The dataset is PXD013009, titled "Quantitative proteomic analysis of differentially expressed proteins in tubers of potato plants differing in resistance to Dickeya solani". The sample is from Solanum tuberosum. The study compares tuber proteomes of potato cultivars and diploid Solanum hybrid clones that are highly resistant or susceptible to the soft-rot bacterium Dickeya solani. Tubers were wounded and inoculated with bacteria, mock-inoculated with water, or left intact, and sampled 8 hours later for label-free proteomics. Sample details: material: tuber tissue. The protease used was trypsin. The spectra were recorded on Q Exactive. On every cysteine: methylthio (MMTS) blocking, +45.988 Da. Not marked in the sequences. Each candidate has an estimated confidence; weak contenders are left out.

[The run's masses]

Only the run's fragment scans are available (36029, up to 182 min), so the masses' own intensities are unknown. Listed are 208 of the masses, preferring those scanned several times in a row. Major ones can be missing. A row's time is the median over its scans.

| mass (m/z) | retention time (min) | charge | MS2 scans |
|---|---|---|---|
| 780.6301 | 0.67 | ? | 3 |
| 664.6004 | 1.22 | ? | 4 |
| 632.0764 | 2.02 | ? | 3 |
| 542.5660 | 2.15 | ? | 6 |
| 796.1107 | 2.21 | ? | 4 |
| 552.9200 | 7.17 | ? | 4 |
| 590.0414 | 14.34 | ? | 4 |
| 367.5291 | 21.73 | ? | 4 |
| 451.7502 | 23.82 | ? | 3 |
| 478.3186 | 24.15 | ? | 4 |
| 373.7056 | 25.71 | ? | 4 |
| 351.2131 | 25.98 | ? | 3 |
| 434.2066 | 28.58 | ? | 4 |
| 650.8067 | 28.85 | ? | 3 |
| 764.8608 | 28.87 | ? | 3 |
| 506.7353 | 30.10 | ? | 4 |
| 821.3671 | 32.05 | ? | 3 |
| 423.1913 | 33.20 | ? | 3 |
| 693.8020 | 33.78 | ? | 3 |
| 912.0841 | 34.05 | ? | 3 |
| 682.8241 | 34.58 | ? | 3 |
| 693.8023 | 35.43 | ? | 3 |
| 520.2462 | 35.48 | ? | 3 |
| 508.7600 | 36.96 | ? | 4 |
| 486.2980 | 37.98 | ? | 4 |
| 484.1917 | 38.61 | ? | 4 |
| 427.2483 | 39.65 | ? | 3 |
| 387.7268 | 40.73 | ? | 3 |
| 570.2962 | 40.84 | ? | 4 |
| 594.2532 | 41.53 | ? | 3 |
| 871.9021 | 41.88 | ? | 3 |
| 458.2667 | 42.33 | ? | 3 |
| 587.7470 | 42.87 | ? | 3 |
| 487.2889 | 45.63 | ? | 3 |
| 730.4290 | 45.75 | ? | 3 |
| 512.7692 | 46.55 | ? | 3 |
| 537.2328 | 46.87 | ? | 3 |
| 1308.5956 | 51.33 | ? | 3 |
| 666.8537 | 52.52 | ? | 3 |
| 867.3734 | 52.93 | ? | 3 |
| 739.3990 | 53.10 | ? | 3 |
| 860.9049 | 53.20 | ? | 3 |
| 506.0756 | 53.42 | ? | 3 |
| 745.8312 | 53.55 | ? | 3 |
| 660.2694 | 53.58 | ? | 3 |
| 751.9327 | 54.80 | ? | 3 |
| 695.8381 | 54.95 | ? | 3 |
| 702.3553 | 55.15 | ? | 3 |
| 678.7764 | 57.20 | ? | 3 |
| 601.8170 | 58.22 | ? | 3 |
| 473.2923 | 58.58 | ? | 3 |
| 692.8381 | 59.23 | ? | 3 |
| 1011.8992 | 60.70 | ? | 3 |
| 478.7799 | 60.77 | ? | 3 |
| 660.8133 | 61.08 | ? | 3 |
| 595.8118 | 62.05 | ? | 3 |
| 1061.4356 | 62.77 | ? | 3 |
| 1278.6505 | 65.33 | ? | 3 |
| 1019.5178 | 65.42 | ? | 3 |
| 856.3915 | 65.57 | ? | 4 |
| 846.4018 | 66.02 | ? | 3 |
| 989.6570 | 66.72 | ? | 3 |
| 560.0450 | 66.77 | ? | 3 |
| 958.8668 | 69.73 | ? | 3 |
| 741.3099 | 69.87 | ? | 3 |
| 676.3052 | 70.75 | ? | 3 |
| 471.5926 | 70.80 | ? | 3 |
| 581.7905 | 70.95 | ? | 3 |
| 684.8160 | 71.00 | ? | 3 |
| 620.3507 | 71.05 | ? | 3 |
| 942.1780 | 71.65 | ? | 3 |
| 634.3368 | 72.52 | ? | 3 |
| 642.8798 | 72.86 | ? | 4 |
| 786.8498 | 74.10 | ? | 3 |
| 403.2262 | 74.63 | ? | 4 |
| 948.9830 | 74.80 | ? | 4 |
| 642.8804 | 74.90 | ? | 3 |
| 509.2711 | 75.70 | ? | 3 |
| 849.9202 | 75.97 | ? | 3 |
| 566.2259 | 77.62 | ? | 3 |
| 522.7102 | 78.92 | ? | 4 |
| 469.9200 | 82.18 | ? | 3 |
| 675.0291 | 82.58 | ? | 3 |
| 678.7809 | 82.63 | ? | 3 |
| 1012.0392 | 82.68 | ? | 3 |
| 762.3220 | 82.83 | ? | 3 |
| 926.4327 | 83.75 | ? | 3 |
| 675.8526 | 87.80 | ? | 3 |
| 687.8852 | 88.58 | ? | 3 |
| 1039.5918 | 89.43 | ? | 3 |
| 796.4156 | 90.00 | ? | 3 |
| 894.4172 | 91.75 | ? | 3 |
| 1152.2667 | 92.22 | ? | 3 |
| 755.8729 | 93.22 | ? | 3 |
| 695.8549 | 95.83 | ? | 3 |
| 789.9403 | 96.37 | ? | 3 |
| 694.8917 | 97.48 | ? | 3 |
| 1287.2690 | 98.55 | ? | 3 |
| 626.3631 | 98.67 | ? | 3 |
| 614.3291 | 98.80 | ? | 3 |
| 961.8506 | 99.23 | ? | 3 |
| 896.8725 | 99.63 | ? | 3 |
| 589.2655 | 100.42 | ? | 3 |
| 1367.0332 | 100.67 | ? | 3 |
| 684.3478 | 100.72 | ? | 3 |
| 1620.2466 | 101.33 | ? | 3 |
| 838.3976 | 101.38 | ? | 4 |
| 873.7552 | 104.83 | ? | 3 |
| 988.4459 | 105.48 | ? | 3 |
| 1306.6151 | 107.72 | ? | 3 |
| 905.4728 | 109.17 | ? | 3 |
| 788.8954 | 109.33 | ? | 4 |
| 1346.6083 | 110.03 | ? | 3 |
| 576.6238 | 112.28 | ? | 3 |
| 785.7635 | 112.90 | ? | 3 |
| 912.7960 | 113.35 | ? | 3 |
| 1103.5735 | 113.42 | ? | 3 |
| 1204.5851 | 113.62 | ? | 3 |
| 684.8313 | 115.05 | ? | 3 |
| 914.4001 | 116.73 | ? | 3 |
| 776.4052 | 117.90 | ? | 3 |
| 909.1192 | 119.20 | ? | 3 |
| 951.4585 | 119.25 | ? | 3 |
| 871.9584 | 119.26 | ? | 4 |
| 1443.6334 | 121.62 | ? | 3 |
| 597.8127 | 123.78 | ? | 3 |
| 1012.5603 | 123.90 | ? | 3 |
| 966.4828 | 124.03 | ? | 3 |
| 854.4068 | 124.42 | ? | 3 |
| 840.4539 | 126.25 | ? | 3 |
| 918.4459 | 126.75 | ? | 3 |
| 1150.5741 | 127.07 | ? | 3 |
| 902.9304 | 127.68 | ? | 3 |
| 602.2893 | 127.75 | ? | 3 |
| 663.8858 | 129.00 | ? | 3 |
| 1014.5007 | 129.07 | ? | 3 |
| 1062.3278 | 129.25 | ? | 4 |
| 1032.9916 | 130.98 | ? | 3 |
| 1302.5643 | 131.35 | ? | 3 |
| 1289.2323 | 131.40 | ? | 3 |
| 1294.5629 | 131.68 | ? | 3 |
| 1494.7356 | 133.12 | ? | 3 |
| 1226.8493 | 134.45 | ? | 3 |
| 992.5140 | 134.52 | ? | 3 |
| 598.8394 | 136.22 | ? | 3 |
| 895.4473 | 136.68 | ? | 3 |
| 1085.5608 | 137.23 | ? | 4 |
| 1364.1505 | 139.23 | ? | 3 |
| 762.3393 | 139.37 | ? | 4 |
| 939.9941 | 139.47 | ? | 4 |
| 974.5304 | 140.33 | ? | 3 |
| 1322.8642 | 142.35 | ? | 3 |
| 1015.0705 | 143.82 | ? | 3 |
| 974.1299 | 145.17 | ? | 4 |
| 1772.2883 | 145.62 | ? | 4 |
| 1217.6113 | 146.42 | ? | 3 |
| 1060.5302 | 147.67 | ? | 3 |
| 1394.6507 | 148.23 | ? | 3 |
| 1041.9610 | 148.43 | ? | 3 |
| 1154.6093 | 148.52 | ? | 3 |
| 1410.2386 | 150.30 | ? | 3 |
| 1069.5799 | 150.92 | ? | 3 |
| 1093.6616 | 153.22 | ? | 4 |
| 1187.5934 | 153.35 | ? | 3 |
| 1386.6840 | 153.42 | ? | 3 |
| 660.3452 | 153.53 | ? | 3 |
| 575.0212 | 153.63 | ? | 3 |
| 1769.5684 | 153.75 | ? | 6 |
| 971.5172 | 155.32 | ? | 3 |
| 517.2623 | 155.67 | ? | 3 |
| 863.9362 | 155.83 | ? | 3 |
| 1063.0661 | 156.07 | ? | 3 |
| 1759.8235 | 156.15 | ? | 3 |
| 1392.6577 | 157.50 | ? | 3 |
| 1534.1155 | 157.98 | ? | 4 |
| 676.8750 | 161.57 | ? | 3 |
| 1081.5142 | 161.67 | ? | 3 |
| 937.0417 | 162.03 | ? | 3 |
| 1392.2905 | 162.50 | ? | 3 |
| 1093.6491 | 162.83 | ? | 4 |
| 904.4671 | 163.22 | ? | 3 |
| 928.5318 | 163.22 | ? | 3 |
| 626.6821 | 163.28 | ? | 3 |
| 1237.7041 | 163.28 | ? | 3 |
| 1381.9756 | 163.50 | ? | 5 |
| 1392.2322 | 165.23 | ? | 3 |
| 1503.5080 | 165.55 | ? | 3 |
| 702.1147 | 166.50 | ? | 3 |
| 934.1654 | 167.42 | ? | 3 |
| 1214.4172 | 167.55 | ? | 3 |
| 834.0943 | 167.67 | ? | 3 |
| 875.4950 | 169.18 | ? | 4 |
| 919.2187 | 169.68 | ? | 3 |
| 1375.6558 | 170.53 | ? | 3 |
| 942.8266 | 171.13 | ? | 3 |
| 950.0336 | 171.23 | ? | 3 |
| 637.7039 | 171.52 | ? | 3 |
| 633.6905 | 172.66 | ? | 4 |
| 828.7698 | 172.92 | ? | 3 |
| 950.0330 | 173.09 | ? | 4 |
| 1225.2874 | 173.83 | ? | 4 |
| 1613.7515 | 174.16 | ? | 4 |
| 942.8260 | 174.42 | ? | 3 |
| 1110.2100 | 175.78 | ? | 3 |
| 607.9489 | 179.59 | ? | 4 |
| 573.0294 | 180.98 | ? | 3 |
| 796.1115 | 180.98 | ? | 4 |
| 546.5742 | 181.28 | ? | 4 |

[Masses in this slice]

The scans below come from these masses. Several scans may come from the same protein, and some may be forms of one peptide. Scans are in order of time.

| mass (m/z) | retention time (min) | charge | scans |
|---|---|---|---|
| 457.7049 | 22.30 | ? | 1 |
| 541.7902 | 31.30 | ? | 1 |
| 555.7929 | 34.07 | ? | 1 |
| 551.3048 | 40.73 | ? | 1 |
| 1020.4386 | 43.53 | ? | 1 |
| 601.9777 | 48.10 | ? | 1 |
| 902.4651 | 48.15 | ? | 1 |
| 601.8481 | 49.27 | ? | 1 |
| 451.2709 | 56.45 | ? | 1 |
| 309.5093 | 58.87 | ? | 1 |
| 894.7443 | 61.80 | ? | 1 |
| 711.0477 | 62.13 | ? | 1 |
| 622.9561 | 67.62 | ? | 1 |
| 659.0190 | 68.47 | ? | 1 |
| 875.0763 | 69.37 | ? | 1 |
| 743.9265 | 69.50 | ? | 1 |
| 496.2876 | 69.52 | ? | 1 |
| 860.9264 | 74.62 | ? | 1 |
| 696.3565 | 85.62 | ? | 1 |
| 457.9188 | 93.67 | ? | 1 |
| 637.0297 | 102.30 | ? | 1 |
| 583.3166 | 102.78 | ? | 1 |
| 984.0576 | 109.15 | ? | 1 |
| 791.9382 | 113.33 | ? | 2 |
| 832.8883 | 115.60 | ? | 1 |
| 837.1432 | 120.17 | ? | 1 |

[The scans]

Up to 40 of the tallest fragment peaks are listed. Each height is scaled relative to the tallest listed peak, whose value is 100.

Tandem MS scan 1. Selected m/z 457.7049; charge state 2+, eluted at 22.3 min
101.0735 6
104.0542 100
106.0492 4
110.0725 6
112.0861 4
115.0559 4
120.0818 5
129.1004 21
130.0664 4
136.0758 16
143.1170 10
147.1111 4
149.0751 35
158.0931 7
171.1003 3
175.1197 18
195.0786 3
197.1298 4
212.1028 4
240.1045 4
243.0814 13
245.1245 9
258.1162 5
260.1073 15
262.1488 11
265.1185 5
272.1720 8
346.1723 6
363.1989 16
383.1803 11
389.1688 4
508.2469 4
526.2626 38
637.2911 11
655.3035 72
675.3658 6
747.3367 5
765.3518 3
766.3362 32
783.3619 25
Peptide candidates:
1) MQEYTSR (confidence 99%)
Protein: Phosphoglucomutase, cytoplasmic (PGM1, Q9M4G4)
Ion assignments: M immonium = 104.0542 | y5 = 655.3035 | y4 = 526.2626 | y6-NH3 = 766.3362 | y6 = 783.3619 | y1 = 175.1197 | y3 = 363.1989 | Y immonium = 136.0758 | b2 = 260.1073 | b2-NH3 = 243.0814 | y5-H2O = 637.2911 | y2 = 262.1488 | y6-H2O++ = 383.1803 | y2-NH3 = 245.1245 | y1-NH3 = 158.0931 | y3-NH3 = 346.1723 | int. YT = 265.1185 | R-NH3 immonium = 112.0861 | y4-H2O = 508.2469 | y6-H2O = 765.3518

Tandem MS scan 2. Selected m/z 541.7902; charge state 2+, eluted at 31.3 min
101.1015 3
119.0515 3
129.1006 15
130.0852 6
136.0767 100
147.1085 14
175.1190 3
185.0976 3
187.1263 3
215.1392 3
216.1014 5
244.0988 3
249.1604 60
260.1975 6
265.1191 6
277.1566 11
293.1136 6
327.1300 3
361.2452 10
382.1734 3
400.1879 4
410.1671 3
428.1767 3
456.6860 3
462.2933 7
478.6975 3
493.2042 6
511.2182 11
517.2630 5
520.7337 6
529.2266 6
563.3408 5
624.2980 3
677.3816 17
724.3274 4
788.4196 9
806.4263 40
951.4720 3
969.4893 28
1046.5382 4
Peptide candidates:
1) IYENTTTIK (confidence 99%)
Protein: Phosphoglucomutase, cytoplasmic (PGM1, Q9M4G4)
Ion assignments: Y immonium = 136.0767 | a2 = 249.1604 | y7 = 806.4263 | y8 = 969.4893 | y6 = 677.3816 | b2 = 277.1566 | y3 = 361.2452 | y7-H2O = 788.4196 | y4 = 462.2933 | y2 = 260.1975 | int. YE-CO = 265.1191 | y1-NH3 = 130.0852 | int. YE = 293.1136 | y5 = 563.3408 | int. TI = 215.1392 | y8-H2O = 951.4720

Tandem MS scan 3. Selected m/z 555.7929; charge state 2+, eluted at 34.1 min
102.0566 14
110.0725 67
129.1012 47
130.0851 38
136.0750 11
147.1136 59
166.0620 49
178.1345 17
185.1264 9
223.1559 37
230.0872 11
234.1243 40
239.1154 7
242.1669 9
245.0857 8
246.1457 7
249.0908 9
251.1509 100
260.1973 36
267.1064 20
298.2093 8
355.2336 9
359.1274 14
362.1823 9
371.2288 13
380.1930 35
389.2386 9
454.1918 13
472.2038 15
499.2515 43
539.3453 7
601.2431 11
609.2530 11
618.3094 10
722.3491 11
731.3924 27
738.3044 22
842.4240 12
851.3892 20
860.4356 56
Peptide candidates:
1) LHELNDEIK (confidence 99%)
Protein: Auxin-responsive protein (KY290_004111, A0ABQ7WWV5)
Ion assignments: b2 = 251.1509 | H immonium = 110.0725 | y1 = 147.1136 | y7 = 860.4356 | y1-H2O = 129.1012 | y8++ = 499.2515 | y1-NH3 = 130.0851 | a2 = 223.1559 | y2 = 260.1973 | b3 = 380.1930 | y6 = 731.3924 | b7 = 851.3892 | int. HE = 267.1064 | int. ELND = 472.2038 | E immonium = 102.0566 | y3-H2O = 371.2288 | y7-H2O = 842.4240 | b6 = 722.3491 | y5 = 618.3094 | b3-H2O = 362.1823 | y3 = 389.2386 | int. HE-CO = 239.1154

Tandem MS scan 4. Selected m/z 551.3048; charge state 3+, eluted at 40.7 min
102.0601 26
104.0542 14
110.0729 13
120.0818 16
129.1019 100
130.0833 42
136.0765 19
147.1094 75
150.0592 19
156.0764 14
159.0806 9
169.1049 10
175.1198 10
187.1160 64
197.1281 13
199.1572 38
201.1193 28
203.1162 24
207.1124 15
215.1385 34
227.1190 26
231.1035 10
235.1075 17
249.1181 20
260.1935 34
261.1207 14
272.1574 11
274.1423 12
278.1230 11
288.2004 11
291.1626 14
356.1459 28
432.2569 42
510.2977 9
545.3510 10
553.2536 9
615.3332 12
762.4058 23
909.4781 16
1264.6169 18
Peptide candidates:
1) KGEAPRPSLTPEEIK (confidence 60%)
Protein: UBA domain-containing protein (KY290_012035, A0ABQ7W497), if the peptide is right
Ion assignments: y1-H2O = 129.1019 | y2 = 260.1935 | y14++ = 762.4058 | y5 = 615.3332

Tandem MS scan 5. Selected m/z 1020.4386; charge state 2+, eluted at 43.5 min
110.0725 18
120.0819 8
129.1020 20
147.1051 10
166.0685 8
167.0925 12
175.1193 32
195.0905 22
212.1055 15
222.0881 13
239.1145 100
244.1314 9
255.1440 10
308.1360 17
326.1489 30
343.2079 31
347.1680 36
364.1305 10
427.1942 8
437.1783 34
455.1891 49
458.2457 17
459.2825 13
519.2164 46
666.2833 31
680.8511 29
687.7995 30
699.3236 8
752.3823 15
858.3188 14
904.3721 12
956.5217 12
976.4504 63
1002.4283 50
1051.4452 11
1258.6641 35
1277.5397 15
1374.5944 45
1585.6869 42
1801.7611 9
Peptide candidates:
1) THSEPNPPEFGAAADGDGDR (confidence 99%)
Protein: Phosphoglucomutase, cytoplasmic (PGM1, Q9M4G4)
Ion assignments: b2 = 239.1145 | b4 = 455.1891 | y5 = 519.2164 | y14 = 1374.5944 | y16 = 1585.6869 | y3 = 347.1680 | b4-H2O = 437.1783 | y1 = 175.1193 | b6 = 666.2833 | b3 = 326.1489 | y14++ = 687.7995 | H immonium = 110.0725 | b3-H2O = 308.1360 | y13 = 1277.5397 | y10 = 904.3721 | y11 = 1051.4452 | y18 = 1801.7611 | a4 = 427.1942 | F immonium = 120.0819

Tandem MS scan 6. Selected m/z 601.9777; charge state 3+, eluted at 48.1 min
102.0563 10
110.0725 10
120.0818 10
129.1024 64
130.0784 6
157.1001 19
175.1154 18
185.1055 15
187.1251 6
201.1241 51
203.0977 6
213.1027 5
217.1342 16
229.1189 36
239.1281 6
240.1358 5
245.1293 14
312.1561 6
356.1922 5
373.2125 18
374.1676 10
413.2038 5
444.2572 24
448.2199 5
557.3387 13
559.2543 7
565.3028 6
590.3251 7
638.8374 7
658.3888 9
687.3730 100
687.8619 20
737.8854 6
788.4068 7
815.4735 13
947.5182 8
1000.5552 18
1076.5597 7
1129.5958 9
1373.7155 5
Peptide candidates:
1) VETTPFEGQKPGTSGLR (confidence 99%)
Protein: Phosphoglucomutase, cytoplasmic (PGM1, Q9M4G4)
Ion assignments: y7 = 687.3730 | a2 = 201.1241 | b2 = 229.1189 | y10 = 1000.5552 | int. PF-CO = 217.1342 | int. PF = 245.1293 | y8 = 815.4735 | E immonium = 102.0563 | F immonium = 120.0818 | y11 = 1129.5958 | y15++ = 788.4068 | y12++ = 638.8374 | int. PFEGQ = 559.2543 | y6 = 590.3251 | b3-H2O = 312.1561 | y11++ = 565.3028 | y14++ = 737.8854 | y13 = 1373.7155 | b4-H2O = 413.2038

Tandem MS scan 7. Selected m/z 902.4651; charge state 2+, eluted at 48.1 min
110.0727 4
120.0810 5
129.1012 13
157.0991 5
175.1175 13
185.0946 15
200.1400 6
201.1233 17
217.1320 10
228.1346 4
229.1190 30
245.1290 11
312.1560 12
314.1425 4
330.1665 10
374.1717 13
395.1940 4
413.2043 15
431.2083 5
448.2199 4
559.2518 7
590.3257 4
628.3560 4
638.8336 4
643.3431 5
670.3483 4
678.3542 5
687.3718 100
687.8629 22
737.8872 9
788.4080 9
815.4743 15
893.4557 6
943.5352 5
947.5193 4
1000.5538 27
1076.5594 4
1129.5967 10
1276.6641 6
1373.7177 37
Same neutral mass as scan 6, at another charge and at about the same time. Shared peaks include scan 6's y7, y8, y10, y11, y12++, y13, y14++ and y15++.
Peptide candidates:
1) VETTPFEGQKPGTSGLR (confidence 99%)
Protein: Phosphoglucomutase, cytoplasmic (PGM1, Q9M4G4)
Ion assignments: y7 = 687.3718 | y13 = 1373.7177 | b2 = 229.1190 | y10 = 1000.5538 | a2 = 201.1233 | y8 = 815.4743 | b4-H2O = 413.2043 | y1 = 175.1175 | int. PFE = 374.1717 | b3-H2O = 312.1560 | int. PF = 245.1290 | b3 = 330.1665 | y11 = 1129.5967 | int. PF-CO = 217.1320 | y14++ = 737.8872 | y15++ = 788.4080 | int. PFEGQ = 559.2518 | parent-H2O++ = 893.4557 | y12 = 1276.6641 | F immonium = 120.0810 | y13-H2O++ = 678.3542 | y9 = 943.5352 | y6 = 590.3257 | y12++ = 638.8336 | y7-NH3 = 670.3483

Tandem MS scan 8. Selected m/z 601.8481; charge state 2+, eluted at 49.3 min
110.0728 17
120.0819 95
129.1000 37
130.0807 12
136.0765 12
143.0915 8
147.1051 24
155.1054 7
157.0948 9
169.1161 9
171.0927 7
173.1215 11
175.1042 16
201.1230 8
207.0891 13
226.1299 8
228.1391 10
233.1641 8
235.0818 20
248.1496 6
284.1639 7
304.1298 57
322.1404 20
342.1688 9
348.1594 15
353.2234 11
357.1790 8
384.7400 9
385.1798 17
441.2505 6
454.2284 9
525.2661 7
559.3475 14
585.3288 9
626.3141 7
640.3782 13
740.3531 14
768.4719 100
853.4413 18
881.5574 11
Peptide candidates:
1) SSFLPVRPATK (confidence 60%)
Protein: UBA domain-containing protein (KY290_012035, A0ABQ7W497), if the peptide is right
Ion assignments: y7 = 768.4719 | F immonium = 120.0819 | b3-H2O = 304.1298 | b3 = 322.1404 | y8 = 881.5574 | y7++ = 384.7400

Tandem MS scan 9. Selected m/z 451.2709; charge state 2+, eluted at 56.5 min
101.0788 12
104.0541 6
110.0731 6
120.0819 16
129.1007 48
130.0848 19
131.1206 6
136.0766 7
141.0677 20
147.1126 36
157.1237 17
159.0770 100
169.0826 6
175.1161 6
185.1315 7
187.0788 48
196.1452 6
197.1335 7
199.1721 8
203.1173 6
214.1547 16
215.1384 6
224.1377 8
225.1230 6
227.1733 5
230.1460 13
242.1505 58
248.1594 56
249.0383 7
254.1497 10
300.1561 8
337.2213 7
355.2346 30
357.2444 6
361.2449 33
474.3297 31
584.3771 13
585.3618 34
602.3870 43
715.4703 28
Peptide candidates:
1) DAIQIITK (confidence 99%)
Protein: Phosphoglucomutase, cytoplasmic (PGM1, Q9M4G4)
Ion assignments: a2 = 159.0770 | int. IQ = 242.1505 | y2 = 248.1594 | y1-H2O = 129.1007 | y5 = 602.3870 | y1 = 147.1126 | y5-NH3 = 585.3618 | y3 = 361.2449 | y4 = 474.3297 | int. IQI = 355.2346 | y6 = 715.4703 | y1-NH3 = 130.0848 | int. IQ-CO = 214.1547 | y5-H2O = 584.3771 | b3 = 300.1561 | int. IT = 215.1384 | int. II = 227.1733

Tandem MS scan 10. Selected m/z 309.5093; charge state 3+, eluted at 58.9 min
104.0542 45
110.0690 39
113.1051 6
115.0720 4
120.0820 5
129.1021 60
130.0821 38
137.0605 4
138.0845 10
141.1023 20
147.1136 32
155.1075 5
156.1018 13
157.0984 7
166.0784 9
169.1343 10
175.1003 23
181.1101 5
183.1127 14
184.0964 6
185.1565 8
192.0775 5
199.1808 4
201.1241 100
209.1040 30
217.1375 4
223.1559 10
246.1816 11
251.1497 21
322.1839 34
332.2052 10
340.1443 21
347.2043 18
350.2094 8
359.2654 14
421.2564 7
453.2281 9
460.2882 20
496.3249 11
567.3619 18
Peptide candidates:
1) DLMAHLVK (confidence 99%)
Protein: Phosphoglucomutase, cytoplasmic (PGM1, Q9M4G4)
Ion assignments: a2 = 201.1241 | y1-H2O = 129.1021 | M immonium = 104.0542 | y1 = 147.1136 | int. MAH = 340.1443 | y5 = 567.3619 | y3 = 359.2654 | y4 = 496.3249 | y2 = 246.1816 | int. LMAH = 453.2281 | int. AHLV = 421.2564

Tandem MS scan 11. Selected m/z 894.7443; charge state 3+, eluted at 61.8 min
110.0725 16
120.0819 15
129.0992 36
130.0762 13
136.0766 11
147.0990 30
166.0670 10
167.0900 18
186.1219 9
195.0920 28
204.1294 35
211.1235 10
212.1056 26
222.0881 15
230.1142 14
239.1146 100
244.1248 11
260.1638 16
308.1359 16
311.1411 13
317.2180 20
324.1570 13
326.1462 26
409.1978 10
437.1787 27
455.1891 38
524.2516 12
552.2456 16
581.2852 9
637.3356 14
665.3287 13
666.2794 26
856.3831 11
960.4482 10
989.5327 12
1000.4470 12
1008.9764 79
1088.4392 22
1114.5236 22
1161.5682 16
Relative to scan 5, the neutral mass is about 642.35 Da heavier. Shared peaks include scan 5's b2, b3, b4 and b6. Shifted by that mass, divided by the ion's charge: that scan's y5 to 1161.5682 (y11 here), y14++ to 1008.9764 (y20++ here).
Peptide candidates:
1) THSEPNPPEFGAAADGDGDRNMVLGK (confidence 90%)
Protein: Phosphoglucomutase, cytoplasmic (PGM1, Q9M4G4)
Ion assignments: b2 = 239.1146 | y20++ = 1008.9764 | b4 = 455.1891 | b4-H2O = 437.1787 | b6 = 666.2794 | b3 = 326.1462 | y22++ = 1114.5236 | y3 = 317.2180 | H immonium = 110.0725 | b5 = 552.2456 | b3-H2O = 308.1359 | y11 = 1161.5682 | F immonium = 120.0819 | int. PPE = 324.1570 | y19++ = 960.4482 | y11++ = 581.2852 | y2-H2O = 186.1219

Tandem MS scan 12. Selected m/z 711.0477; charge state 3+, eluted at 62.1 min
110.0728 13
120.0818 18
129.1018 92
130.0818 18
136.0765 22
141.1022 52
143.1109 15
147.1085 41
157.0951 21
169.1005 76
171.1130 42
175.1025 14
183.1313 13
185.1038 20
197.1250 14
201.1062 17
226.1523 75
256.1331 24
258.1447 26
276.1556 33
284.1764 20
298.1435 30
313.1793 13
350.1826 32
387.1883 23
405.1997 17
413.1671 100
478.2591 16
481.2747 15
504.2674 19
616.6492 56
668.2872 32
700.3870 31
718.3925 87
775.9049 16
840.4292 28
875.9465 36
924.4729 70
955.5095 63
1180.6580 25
Peptide candidates:
1) LGLPAEDPASPKPSAPVVEEK (confidence 99%)
Protein: UBA domain-containing protein (KY290_012035, A0ABQ7W497)
Ion assignments: int. PAED = 413.1671 | y1-H2O = 129.1018 | y14++ = 718.3925 | y18++ = 924.4729 | y9 = 955.5095 | y18+++ = 616.6492 | b2 = 171.1130 | y17++ = 875.9465 | y2 = 276.1556 | y6 = 700.3870 | y16++ = 840.4292 | y2-H2O = 258.1447 | y11 = 1180.6580 | y3-H2O = 387.1883 | y4 = 504.2674 | y3 = 405.1997 | y9++ = 478.2591 | y15++ = 775.9049 | int. PASPK = 481.2747

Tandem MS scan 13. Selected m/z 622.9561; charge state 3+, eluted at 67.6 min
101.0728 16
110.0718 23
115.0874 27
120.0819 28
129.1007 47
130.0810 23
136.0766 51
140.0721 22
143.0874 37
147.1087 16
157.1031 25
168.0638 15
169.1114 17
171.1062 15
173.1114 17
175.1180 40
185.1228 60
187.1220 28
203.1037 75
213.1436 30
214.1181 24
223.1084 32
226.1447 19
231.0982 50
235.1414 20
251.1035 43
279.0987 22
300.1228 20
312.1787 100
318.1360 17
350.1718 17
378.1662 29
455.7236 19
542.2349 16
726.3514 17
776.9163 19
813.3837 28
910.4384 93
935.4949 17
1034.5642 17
Peptide candidates:
1) TESYVYDVPSAIDDHR (confidence 90%)
Protein: Glucose acyltransferase (KY290_004417, A0ABQ7WVR2)
Ion assignments: y2 = 312.1787 | y8 = 910.4384 | a2 = 203.1037 | Y immonium = 136.0766 | b2 = 231.0982 | int. SY = 251.1035 | y1 = 175.1180 | int. SY-CO = 223.1084 | int. VYD = 378.1662 | y7 = 813.3837 | H immonium = 110.0718 | int. YD = 279.0987 | b3-H2O = 300.1228 | y8++ = 455.7236 | int. SYV = 350.1718 | y6 = 726.3514 | y4 = 542.2349

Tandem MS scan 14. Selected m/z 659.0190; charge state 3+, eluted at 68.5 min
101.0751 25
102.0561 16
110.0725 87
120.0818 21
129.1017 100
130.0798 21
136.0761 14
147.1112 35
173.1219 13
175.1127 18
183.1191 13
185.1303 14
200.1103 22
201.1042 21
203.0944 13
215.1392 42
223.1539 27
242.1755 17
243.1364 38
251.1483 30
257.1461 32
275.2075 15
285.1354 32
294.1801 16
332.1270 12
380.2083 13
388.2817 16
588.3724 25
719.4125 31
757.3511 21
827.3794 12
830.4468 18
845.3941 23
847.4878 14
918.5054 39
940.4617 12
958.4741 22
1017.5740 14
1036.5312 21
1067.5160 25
Peptide candidates:
1) LEEEKESIVAQMAELKK (confidence 99%)
Protein: Auxin-responsive protein (KY290_004111, A0ABQ7WWV5)
Ion assignments: y1-H2O = 129.1017 | a2 = 215.1392 | y8 = 918.5054 | b2 = 243.1364 | y1 = 147.1112 | y6 = 719.4125 | y5 = 588.3724 | b7 = 845.3941 | b8 = 958.4741 | y7-NH3 = 830.4468 | E immonium = 102.0561 | y2 = 275.2075 | y9 = 1017.5740 | b8-H2O = 940.4617 | int. MAE = 332.1270 | b7-H2O = 827.3794

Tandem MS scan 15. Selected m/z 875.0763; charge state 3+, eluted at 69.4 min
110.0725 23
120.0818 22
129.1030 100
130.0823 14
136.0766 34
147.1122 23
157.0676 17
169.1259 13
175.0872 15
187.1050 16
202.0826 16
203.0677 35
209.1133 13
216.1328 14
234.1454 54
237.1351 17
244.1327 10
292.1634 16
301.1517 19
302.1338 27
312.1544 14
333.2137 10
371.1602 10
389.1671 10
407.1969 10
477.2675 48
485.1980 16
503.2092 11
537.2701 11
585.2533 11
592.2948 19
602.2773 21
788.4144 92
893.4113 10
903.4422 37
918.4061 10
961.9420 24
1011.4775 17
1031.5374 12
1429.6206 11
Peptide candidates:
1) SDVSNVVHADEFEYKDPVDGSVSK (confidence 99%)
Protein: Phosphoglucomutase, cytoplasmic (PGM1, Q9M4G4)
Ion assignments: y1-H2O = 129.1030 | y8 = 788.4144 | y2 = 234.1454 | y5 = 477.2675 | y9 = 903.4422 | b2 = 203.0677 | Y immonium = 136.0766 | b3 = 302.1338 | y17++ = 961.9420 | H immonium = 110.0725 | y1 = 147.1122 | F immonium = 120.0818 | b6 = 602.2773 | y6 = 592.2948 | int. VSN = 301.1517 | y18++ = 1011.4775 | int. VH = 237.1351 | int. SN = 202.0826 | b5-H2O = 485.1980 | int. YK = 292.1634 | int. DPV = 312.1544 | y2-H2O = 216.1328 | y10 = 1031.5374 | b6-NH3 = 585.2533 | b13 = 1429.6206 | b5 = 503.2092 | b4-H2O = 371.1602 | y16++ = 893.4113 | b16++ = 918.4061 | b4 = 389.1671 | y3 = 333.2137

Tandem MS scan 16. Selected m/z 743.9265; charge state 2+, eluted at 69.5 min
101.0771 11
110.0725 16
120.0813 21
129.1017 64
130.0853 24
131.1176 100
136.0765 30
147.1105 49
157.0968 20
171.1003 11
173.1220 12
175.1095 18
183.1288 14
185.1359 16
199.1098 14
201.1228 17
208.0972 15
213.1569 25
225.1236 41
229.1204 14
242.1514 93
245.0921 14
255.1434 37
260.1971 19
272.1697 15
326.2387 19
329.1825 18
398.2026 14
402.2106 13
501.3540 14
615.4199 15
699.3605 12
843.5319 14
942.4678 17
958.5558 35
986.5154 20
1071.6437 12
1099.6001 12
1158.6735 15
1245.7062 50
Peptide candidates:
1) LQSSIDEVNKLIK (confidence 99%)
Protein: Phosphoglucomutase, cytoplasmic (PGM1, Q9M4G4)
Ion assignments: b2 = 242.1514 | y1-H2O = 129.1017 | y11 = 1245.7062 | y1 = 147.1105 | b2-NH3 = 225.1236 | y8 = 958.5558 | y1-NH3 = 130.0853 | y2 = 260.1971 | b3 = 329.1825 | int. SI = 201.1228 | y5 = 615.4199 | y10 = 1158.6735 | y7 = 843.5319 | int. ID = 229.1204 | b4-H2O = 398.2026 | y9 = 1071.6437

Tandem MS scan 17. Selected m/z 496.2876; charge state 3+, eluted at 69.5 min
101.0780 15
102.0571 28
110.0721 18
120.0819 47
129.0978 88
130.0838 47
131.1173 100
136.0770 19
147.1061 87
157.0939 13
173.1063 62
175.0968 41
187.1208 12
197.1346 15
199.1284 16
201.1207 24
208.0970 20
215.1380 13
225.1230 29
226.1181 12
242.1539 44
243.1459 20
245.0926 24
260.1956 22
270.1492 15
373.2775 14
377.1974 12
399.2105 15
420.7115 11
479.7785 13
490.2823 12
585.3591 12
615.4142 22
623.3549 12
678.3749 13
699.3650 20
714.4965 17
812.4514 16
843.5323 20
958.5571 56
Same neutral mass as scan 16, at another charge and at about the same time. The peaks in common include that scan's b2, y2, y5, y7 and y8.
Peptide candidates:
1) LQSSIDEVNKLIK (confidence 99%)
Protein: Phosphoglucomutase, cytoplasmic (PGM1, Q9M4G4)
Ion assignments: y8 = 958.5571 | y1-NH3 = 130.0838 | b2 = 242.1539 | b2-NH3 = 225.1230 | y2 = 260.1956 | y5 = 615.4142 | y7 = 843.5323 | y6 = 714.4965 | y3 = 373.2775 | y8++ = 479.7785 | y12-H2O++ = 678.3749 | y11++ = 623.3549 | parent-H2O+++ = 490.2823

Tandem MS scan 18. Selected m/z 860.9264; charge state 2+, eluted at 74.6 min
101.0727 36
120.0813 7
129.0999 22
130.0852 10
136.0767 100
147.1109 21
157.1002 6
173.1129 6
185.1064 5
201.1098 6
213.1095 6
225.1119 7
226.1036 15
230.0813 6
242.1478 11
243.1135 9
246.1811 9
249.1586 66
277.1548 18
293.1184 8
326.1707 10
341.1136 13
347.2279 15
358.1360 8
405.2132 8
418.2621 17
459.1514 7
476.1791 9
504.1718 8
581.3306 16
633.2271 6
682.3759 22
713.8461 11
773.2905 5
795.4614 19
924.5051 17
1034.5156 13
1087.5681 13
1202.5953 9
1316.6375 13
Peptide candidates:
1) YLQNDYELTYATVK (confidence 95%)
Protein: Glucose acyltransferase (KY290_004417, A0ABQ7WVR2)
Ion assignments: Y immonium = 136.0767 | a2 = 249.1586 | y6 = 682.3759 | y1 = 147.1109 | y7 = 795.4614 | b2 = 277.1548 | y4 = 418.2621 | y8 = 924.5051 | y5 = 581.3306 | y3 = 347.2279 | y11 = 1316.6375 | y9 = 1087.5681 | y12-H2O++ = 713.8461 | int. LQ = 242.1478 | y1-NH3 = 130.0852 | y2 = 246.1811 | y10 = 1202.5953 | int. QND = 358.1360 | b3 = 405.2132

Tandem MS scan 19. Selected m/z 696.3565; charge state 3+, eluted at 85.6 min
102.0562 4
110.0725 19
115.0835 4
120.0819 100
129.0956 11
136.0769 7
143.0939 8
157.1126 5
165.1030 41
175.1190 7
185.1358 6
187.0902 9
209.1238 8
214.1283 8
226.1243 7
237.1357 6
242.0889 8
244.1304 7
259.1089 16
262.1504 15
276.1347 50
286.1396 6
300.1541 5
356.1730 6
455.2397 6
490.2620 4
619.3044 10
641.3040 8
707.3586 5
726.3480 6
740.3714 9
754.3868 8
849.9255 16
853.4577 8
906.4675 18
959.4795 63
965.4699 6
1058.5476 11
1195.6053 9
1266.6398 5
Peptide candidates:
1) FQIGEVFAHVPKDEVESR (confidence 99%)
Protein: Auxin-responsive protein (KY290_004111, A0ABQ7WWV5)
Ion assignments: F immonium = 120.0819 | y8 = 959.4795 | b2 = 276.1347 | H immonium = 110.0725 | y16++ = 906.4675 | b2-NH3 = 259.1089 | y15++ = 849.9255 | y2 = 262.1504 | y9 = 1058.5476 | y5 = 619.3044 | y10 = 1195.6053 | y1 = 175.1190 | int. KD = 244.1304 | int. GEV = 286.1396 | int. FAH = 356.1730 | int. HV = 237.1357 | int. VFAH = 455.2397 | y12++ = 707.3586 | int. IGE = 300.1541 | y11 = 1266.6398 | E immonium = 102.0562 | y4 = 490.2620

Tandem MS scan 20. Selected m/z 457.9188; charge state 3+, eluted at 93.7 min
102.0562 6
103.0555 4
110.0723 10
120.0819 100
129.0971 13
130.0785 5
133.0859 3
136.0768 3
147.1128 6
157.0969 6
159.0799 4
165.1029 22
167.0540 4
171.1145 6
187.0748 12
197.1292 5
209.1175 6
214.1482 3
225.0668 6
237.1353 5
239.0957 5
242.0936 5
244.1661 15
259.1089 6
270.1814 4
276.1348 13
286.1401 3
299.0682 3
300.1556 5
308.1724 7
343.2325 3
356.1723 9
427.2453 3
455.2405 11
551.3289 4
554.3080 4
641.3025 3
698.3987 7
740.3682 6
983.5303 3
Against scan 19, this peptide measures about 715.31 Da lighter. Recurring here: that scan's b2. Shifted by that mass: scan 19's y8 to 244.1661 (y2 here), y9 to 343.2325 (y3 here), y11 to 551.3289 (y5 here).
Peptide candidates:
1) FQIGEVFAHVPK (confidence 99%)
Protein: Auxin-responsive protein (KY290_004111, A0ABQ7WWV5)
Ion assignments: F immonium = 120.0819 | y2 = 244.1661 | b2 = 276.1348 | y8-NH3++ = 455.2405 | H immonium = 110.0723 | int. FAH = 356.1723 | y6 = 698.3987 | int. AHV = 308.1724 | y1 = 147.1128 | int. IG = 171.1145 | E immonium = 102.0562 | b2-NH3 = 259.1089 | int. IGE = 300.1556 | int. VP = 197.1292 | int. HV = 237.1353 | y5 = 551.3289 | y9 = 983.5303 | y3 = 343.2325 | int. GEV = 286.1401

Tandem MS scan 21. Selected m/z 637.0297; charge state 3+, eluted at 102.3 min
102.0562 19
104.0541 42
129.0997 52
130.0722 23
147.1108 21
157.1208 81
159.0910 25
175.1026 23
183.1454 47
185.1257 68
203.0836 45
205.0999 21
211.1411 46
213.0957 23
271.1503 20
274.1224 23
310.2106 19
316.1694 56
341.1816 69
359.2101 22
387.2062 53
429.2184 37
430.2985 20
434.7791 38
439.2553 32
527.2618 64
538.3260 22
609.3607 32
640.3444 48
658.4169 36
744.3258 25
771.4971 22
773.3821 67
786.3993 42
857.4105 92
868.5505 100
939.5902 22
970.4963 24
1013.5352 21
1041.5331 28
Peptide candidates:
1) IGRDSQEALAPLVEVALK (confidence 90%)
Protein: Phosphoglucomutase, cytoplasmic (PGM1, Q9M4G4)
Ion assignments: y8 = 868.5505 | b8 = 857.4105 | y8++ = 434.7791 | y6 = 658.4169 | int. PLVEVA = 609.3607 | int. PLVE = 439.2553 | b10 = 1041.5331 | b9 = 970.4963 | y9 = 939.5902 | int. PLVEV = 538.3260 | y7 = 771.4971 | y1 = 147.1108 | a10 = 1013.5352 | y4 = 430.2985 | E immonium = 102.0562 | int. PLV = 310.2106

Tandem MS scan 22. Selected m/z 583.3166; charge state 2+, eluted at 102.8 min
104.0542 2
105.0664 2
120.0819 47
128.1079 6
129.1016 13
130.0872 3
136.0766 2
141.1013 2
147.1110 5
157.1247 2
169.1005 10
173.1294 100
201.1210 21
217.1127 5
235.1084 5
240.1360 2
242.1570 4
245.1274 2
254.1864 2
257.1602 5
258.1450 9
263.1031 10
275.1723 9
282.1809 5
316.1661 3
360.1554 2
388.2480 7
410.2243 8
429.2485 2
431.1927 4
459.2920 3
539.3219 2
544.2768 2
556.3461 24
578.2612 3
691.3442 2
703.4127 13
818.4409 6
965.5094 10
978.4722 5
Peptide candidates:
1) SIFDFPAIQK (confidence 99%)
Protein: Phosphoglucomutase, cytoplasmic (PGM1, Q9M4G4)
Ion assignments: a2 = 173.1294 | F immonium = 120.0819 | y5 = 556.3461 | b2 = 201.1210 | y1-H2O = 129.1016 | y6 = 703.4127 | y8 = 965.5094 | int. FD = 263.1031 | y2 = 275.1723 | y2-NH3 = 258.1450 | y3 = 388.2480 | y7 = 818.4409 | int. PAI = 282.1809 | int. FD-CO = 235.1084 | y2-H2O = 257.1602 | y1 = 147.1110 | int. DFPA = 431.1927 | int. FPA = 316.1661 | y1-NH3 = 130.0872 | y4 = 459.2920 | int. FPAI = 429.2485 | int. DFP = 360.1554 | y5-NH3 = 539.3219 | int. FP = 245.1274

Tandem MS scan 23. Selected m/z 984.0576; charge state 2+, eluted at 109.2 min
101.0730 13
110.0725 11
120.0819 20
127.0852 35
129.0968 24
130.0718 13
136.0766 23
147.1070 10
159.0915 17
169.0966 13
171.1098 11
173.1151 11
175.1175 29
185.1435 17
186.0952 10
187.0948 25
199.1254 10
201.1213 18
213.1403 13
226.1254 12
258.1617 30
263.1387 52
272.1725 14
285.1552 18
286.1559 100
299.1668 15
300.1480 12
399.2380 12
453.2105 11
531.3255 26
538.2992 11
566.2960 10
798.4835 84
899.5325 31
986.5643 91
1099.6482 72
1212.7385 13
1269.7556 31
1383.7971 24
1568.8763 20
Peptide candidates:
1) VWIGQNGLLSTPAVSAVVR (confidence 99%)
Protein: Phosphoglucomutase, cytoplasmic (PGM1, Q9M4G4)
Ion assignments: b2 = 286.1559 | y10 = 986.5643 | y8 = 798.4835 | y11 = 1099.6482 | y9 = 899.5325 | y13 = 1269.7556 | a2 = 258.1617 | y1 = 175.1175 | y5 = 531.3255 | y14 = 1383.7971 | y16 = 1568.8763 | int. NGL = 285.1552 | W immonium = 159.0915 | int. PA = 169.0966 | y12 = 1212.7385 | b3 = 399.2380

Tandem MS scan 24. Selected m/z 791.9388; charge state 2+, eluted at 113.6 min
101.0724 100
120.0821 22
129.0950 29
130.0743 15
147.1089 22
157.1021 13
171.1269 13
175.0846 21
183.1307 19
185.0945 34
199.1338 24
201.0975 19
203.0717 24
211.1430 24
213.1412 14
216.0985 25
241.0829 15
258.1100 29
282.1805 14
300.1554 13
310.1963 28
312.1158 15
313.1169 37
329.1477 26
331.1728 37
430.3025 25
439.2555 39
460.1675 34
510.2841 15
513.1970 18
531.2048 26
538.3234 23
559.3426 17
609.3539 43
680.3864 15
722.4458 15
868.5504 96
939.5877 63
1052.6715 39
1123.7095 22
Against scan 21, the neutral mass is about 326.20 Da lighter. The peaks in common include scan 21's y4, y8 and y9. Moved by the same mass: that scan's b8 to 531.2048 (b5 here).
Peptide candidates:
1) DSQEALAPLVEVALK (confidence 90%)
Protein: Phosphoglucomutase, cytoplasmic (PGM1, Q9M4G4)
Ion assignments: Q immonium = 101.0724 | y8 = 868.5504 | y9 = 939.5877 | int. PLVE = 439.2555 | y10 = 1052.6715 | b3-H2O = 313.1169 | b4 = 460.1675 | b5 = 531.2048 | int. QEA = 329.1477 | y4 = 430.3025 | int. PLVEV = 538.3234 | y11 = 1123.7095 | b5-H2O = 513.1970 | y5 = 559.3426 | int. LAP = 282.1805 | int. EVA = 300.1554

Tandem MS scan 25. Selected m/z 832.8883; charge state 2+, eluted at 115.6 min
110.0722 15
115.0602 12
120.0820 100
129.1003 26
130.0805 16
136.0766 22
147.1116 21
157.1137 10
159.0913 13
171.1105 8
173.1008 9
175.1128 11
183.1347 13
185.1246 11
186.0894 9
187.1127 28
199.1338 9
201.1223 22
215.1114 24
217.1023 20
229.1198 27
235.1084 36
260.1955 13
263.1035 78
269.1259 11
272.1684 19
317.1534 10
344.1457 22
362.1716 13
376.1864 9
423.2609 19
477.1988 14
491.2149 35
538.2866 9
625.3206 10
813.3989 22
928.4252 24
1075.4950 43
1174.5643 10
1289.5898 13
Peptide candidates:
1) FDIDVFDSTSDYLK (confidence 99%)
Protein: a variant or close relative of Phosphoglucomutase, cytoplasmic (PGM1, Q9M4G4)
Ion assignments: F immonium = 120.0820 | b2 = 263.1035 | y9 = 1075.4950 | a2 = 235.1084 | b4 = 491.2149 | int. DI = 229.1198 | y8 = 928.4252 | int. DID = 344.1457 | y7 = 813.3989 | Y immonium = 136.0766 | int. DI-CO = 201.1223 | y1 = 147.1116 | y3 = 423.2609 | int. DVFD = 477.1988 | y2 = 260.1955 | y11 = 1289.5898 | int. DVF = 362.1716 | y5 = 625.3206 | y10 = 1174.5643 | y4 = 538.2866 | b3 = 376.1864

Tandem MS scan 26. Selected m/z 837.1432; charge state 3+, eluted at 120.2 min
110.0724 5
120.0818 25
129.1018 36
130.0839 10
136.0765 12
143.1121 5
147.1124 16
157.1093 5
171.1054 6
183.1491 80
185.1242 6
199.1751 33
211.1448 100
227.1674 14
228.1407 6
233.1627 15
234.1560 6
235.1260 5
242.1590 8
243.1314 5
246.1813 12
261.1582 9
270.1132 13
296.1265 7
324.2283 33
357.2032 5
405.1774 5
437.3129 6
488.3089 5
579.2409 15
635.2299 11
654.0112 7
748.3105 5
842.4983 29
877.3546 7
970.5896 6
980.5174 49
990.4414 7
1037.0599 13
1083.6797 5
Peptide candidates:
1) IIPILPGDYSDLELKPTGVLEVK (confidence 85%)
Protein: Calcium lipid binding protein (KY290_032590, A0ABQ7UCK1)
Ion assignments: y18++ = 980.5174 | y1-H2O = 129.1018 | b3 = 324.2283 | y8 = 842.4983 | y1 = 147.1124 | y19++ = 1037.0599 | Y immonium = 136.0765 | y2 = 246.1813 | int. PGDYSD = 635.2299 | y1-NH3 = 130.0839 | y9 = 970.5896 | b4 = 437.3129 | y4 = 488.3089 | y10 = 1083.6797

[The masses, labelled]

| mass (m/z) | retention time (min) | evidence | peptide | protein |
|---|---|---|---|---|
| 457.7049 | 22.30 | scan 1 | MQEYTSR | PGM1 |
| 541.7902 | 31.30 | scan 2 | IYENTTTIK | PGM1 |
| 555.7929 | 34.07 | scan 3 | LHELNDEIK | Auxin-responsive protein (A0ABQ7WWV5) |
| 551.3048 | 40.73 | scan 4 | KGEAPRPSLTPEEIK (uncertain) | UBA domain-containing protein (A0ABQ7W497), if the peptide is right |
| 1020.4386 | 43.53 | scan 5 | THSEPNPPEFGAAADGDGDR | PGM1 |
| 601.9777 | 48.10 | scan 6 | VETTPFEGQKPGTSGLR | PGM1 |
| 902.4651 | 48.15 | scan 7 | VETTPFEGQKPGTSGLR | PGM1 |
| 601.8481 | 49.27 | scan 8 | SSFLPVRPATK (uncertain) | UBA domain-containing protein (A0ABQ7W497), if the peptide is right |
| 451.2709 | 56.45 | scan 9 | DAIQIITK | PGM1 |
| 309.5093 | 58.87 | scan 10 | DLMAHLVK | PGM1 |
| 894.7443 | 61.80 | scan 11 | THSEPNPPEFGAAADGDGDRNMVLGK | PGM1 |
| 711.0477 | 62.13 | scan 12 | LGLPAEDPASPKPSAPVVEEK | UBA domain-containing protein (A0ABQ7W497) |
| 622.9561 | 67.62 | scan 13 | TESYVYDVPSAIDDHR | Glucose acyltransferase (A0ABQ7WVR2) |
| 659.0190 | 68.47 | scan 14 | LEEEKESIVAQMAELKK | Auxin-responsive protein (A0ABQ7WWV5) |
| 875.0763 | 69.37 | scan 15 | SDVSNVVHADEFEYKDPVDGSVSK | PGM1 |
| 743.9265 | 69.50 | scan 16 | LQSSIDEVNKLIK | PGM1 |
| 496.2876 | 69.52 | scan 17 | LQSSIDEVNKLIK | PGM1 |
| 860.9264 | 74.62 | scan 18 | YLQNDYELTYATVK | Glucose acyltransferase (A0ABQ7WVR2) |
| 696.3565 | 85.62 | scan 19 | FQIGEVFAHVPKDEVESR | Auxin-responsive protein (A0ABQ7WWV5) |
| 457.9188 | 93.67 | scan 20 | FQIGEVFAHVPK | Auxin-responsive protein (A0ABQ7WWV5) |
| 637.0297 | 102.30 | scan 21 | IGRDSQEALAPLVEVALK | PGM1 |
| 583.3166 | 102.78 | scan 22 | SIFDFPAIQK | PGM1 |
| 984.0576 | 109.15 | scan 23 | VWIGQNGLLSTPAVSAVVR | PGM1 |
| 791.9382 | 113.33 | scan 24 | DSQEALAPLVEVALK | PGM1 |
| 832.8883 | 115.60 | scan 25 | FDIDVFDSTSDYLK | a variant or close relative of PGM1 |
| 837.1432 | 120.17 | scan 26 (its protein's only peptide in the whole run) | IIPILPGDYSDLELKPTGVLEVK | Calcium lipid binding protein (A0ABQ7UCK1) (rests on one peptide) |

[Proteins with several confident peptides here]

- Scans 1, 2, 5, 6, 7, 9, 10, 11, 15, 16, 17, 21, 22, 23, 24 and 25: 14 peptides of Phosphoglucomutase, cytoplasmic (PGM1, Q9M4G4) or of its close relatives.
- Scans 3, 14, 19 and 20: 4 peptides of Auxin-responsive protein (KY290_004111, A0ABQ7WWV5). These scans cover residues 289-297, 323-340 and 355-371 of its 499 residues.
- Scans 13 and 18: 2 peptides of Glucose acyltransferase (KY290_004417, A0ABQ7WVR2). These scans cover residues 353-368 and 424-437 of its 464 residues.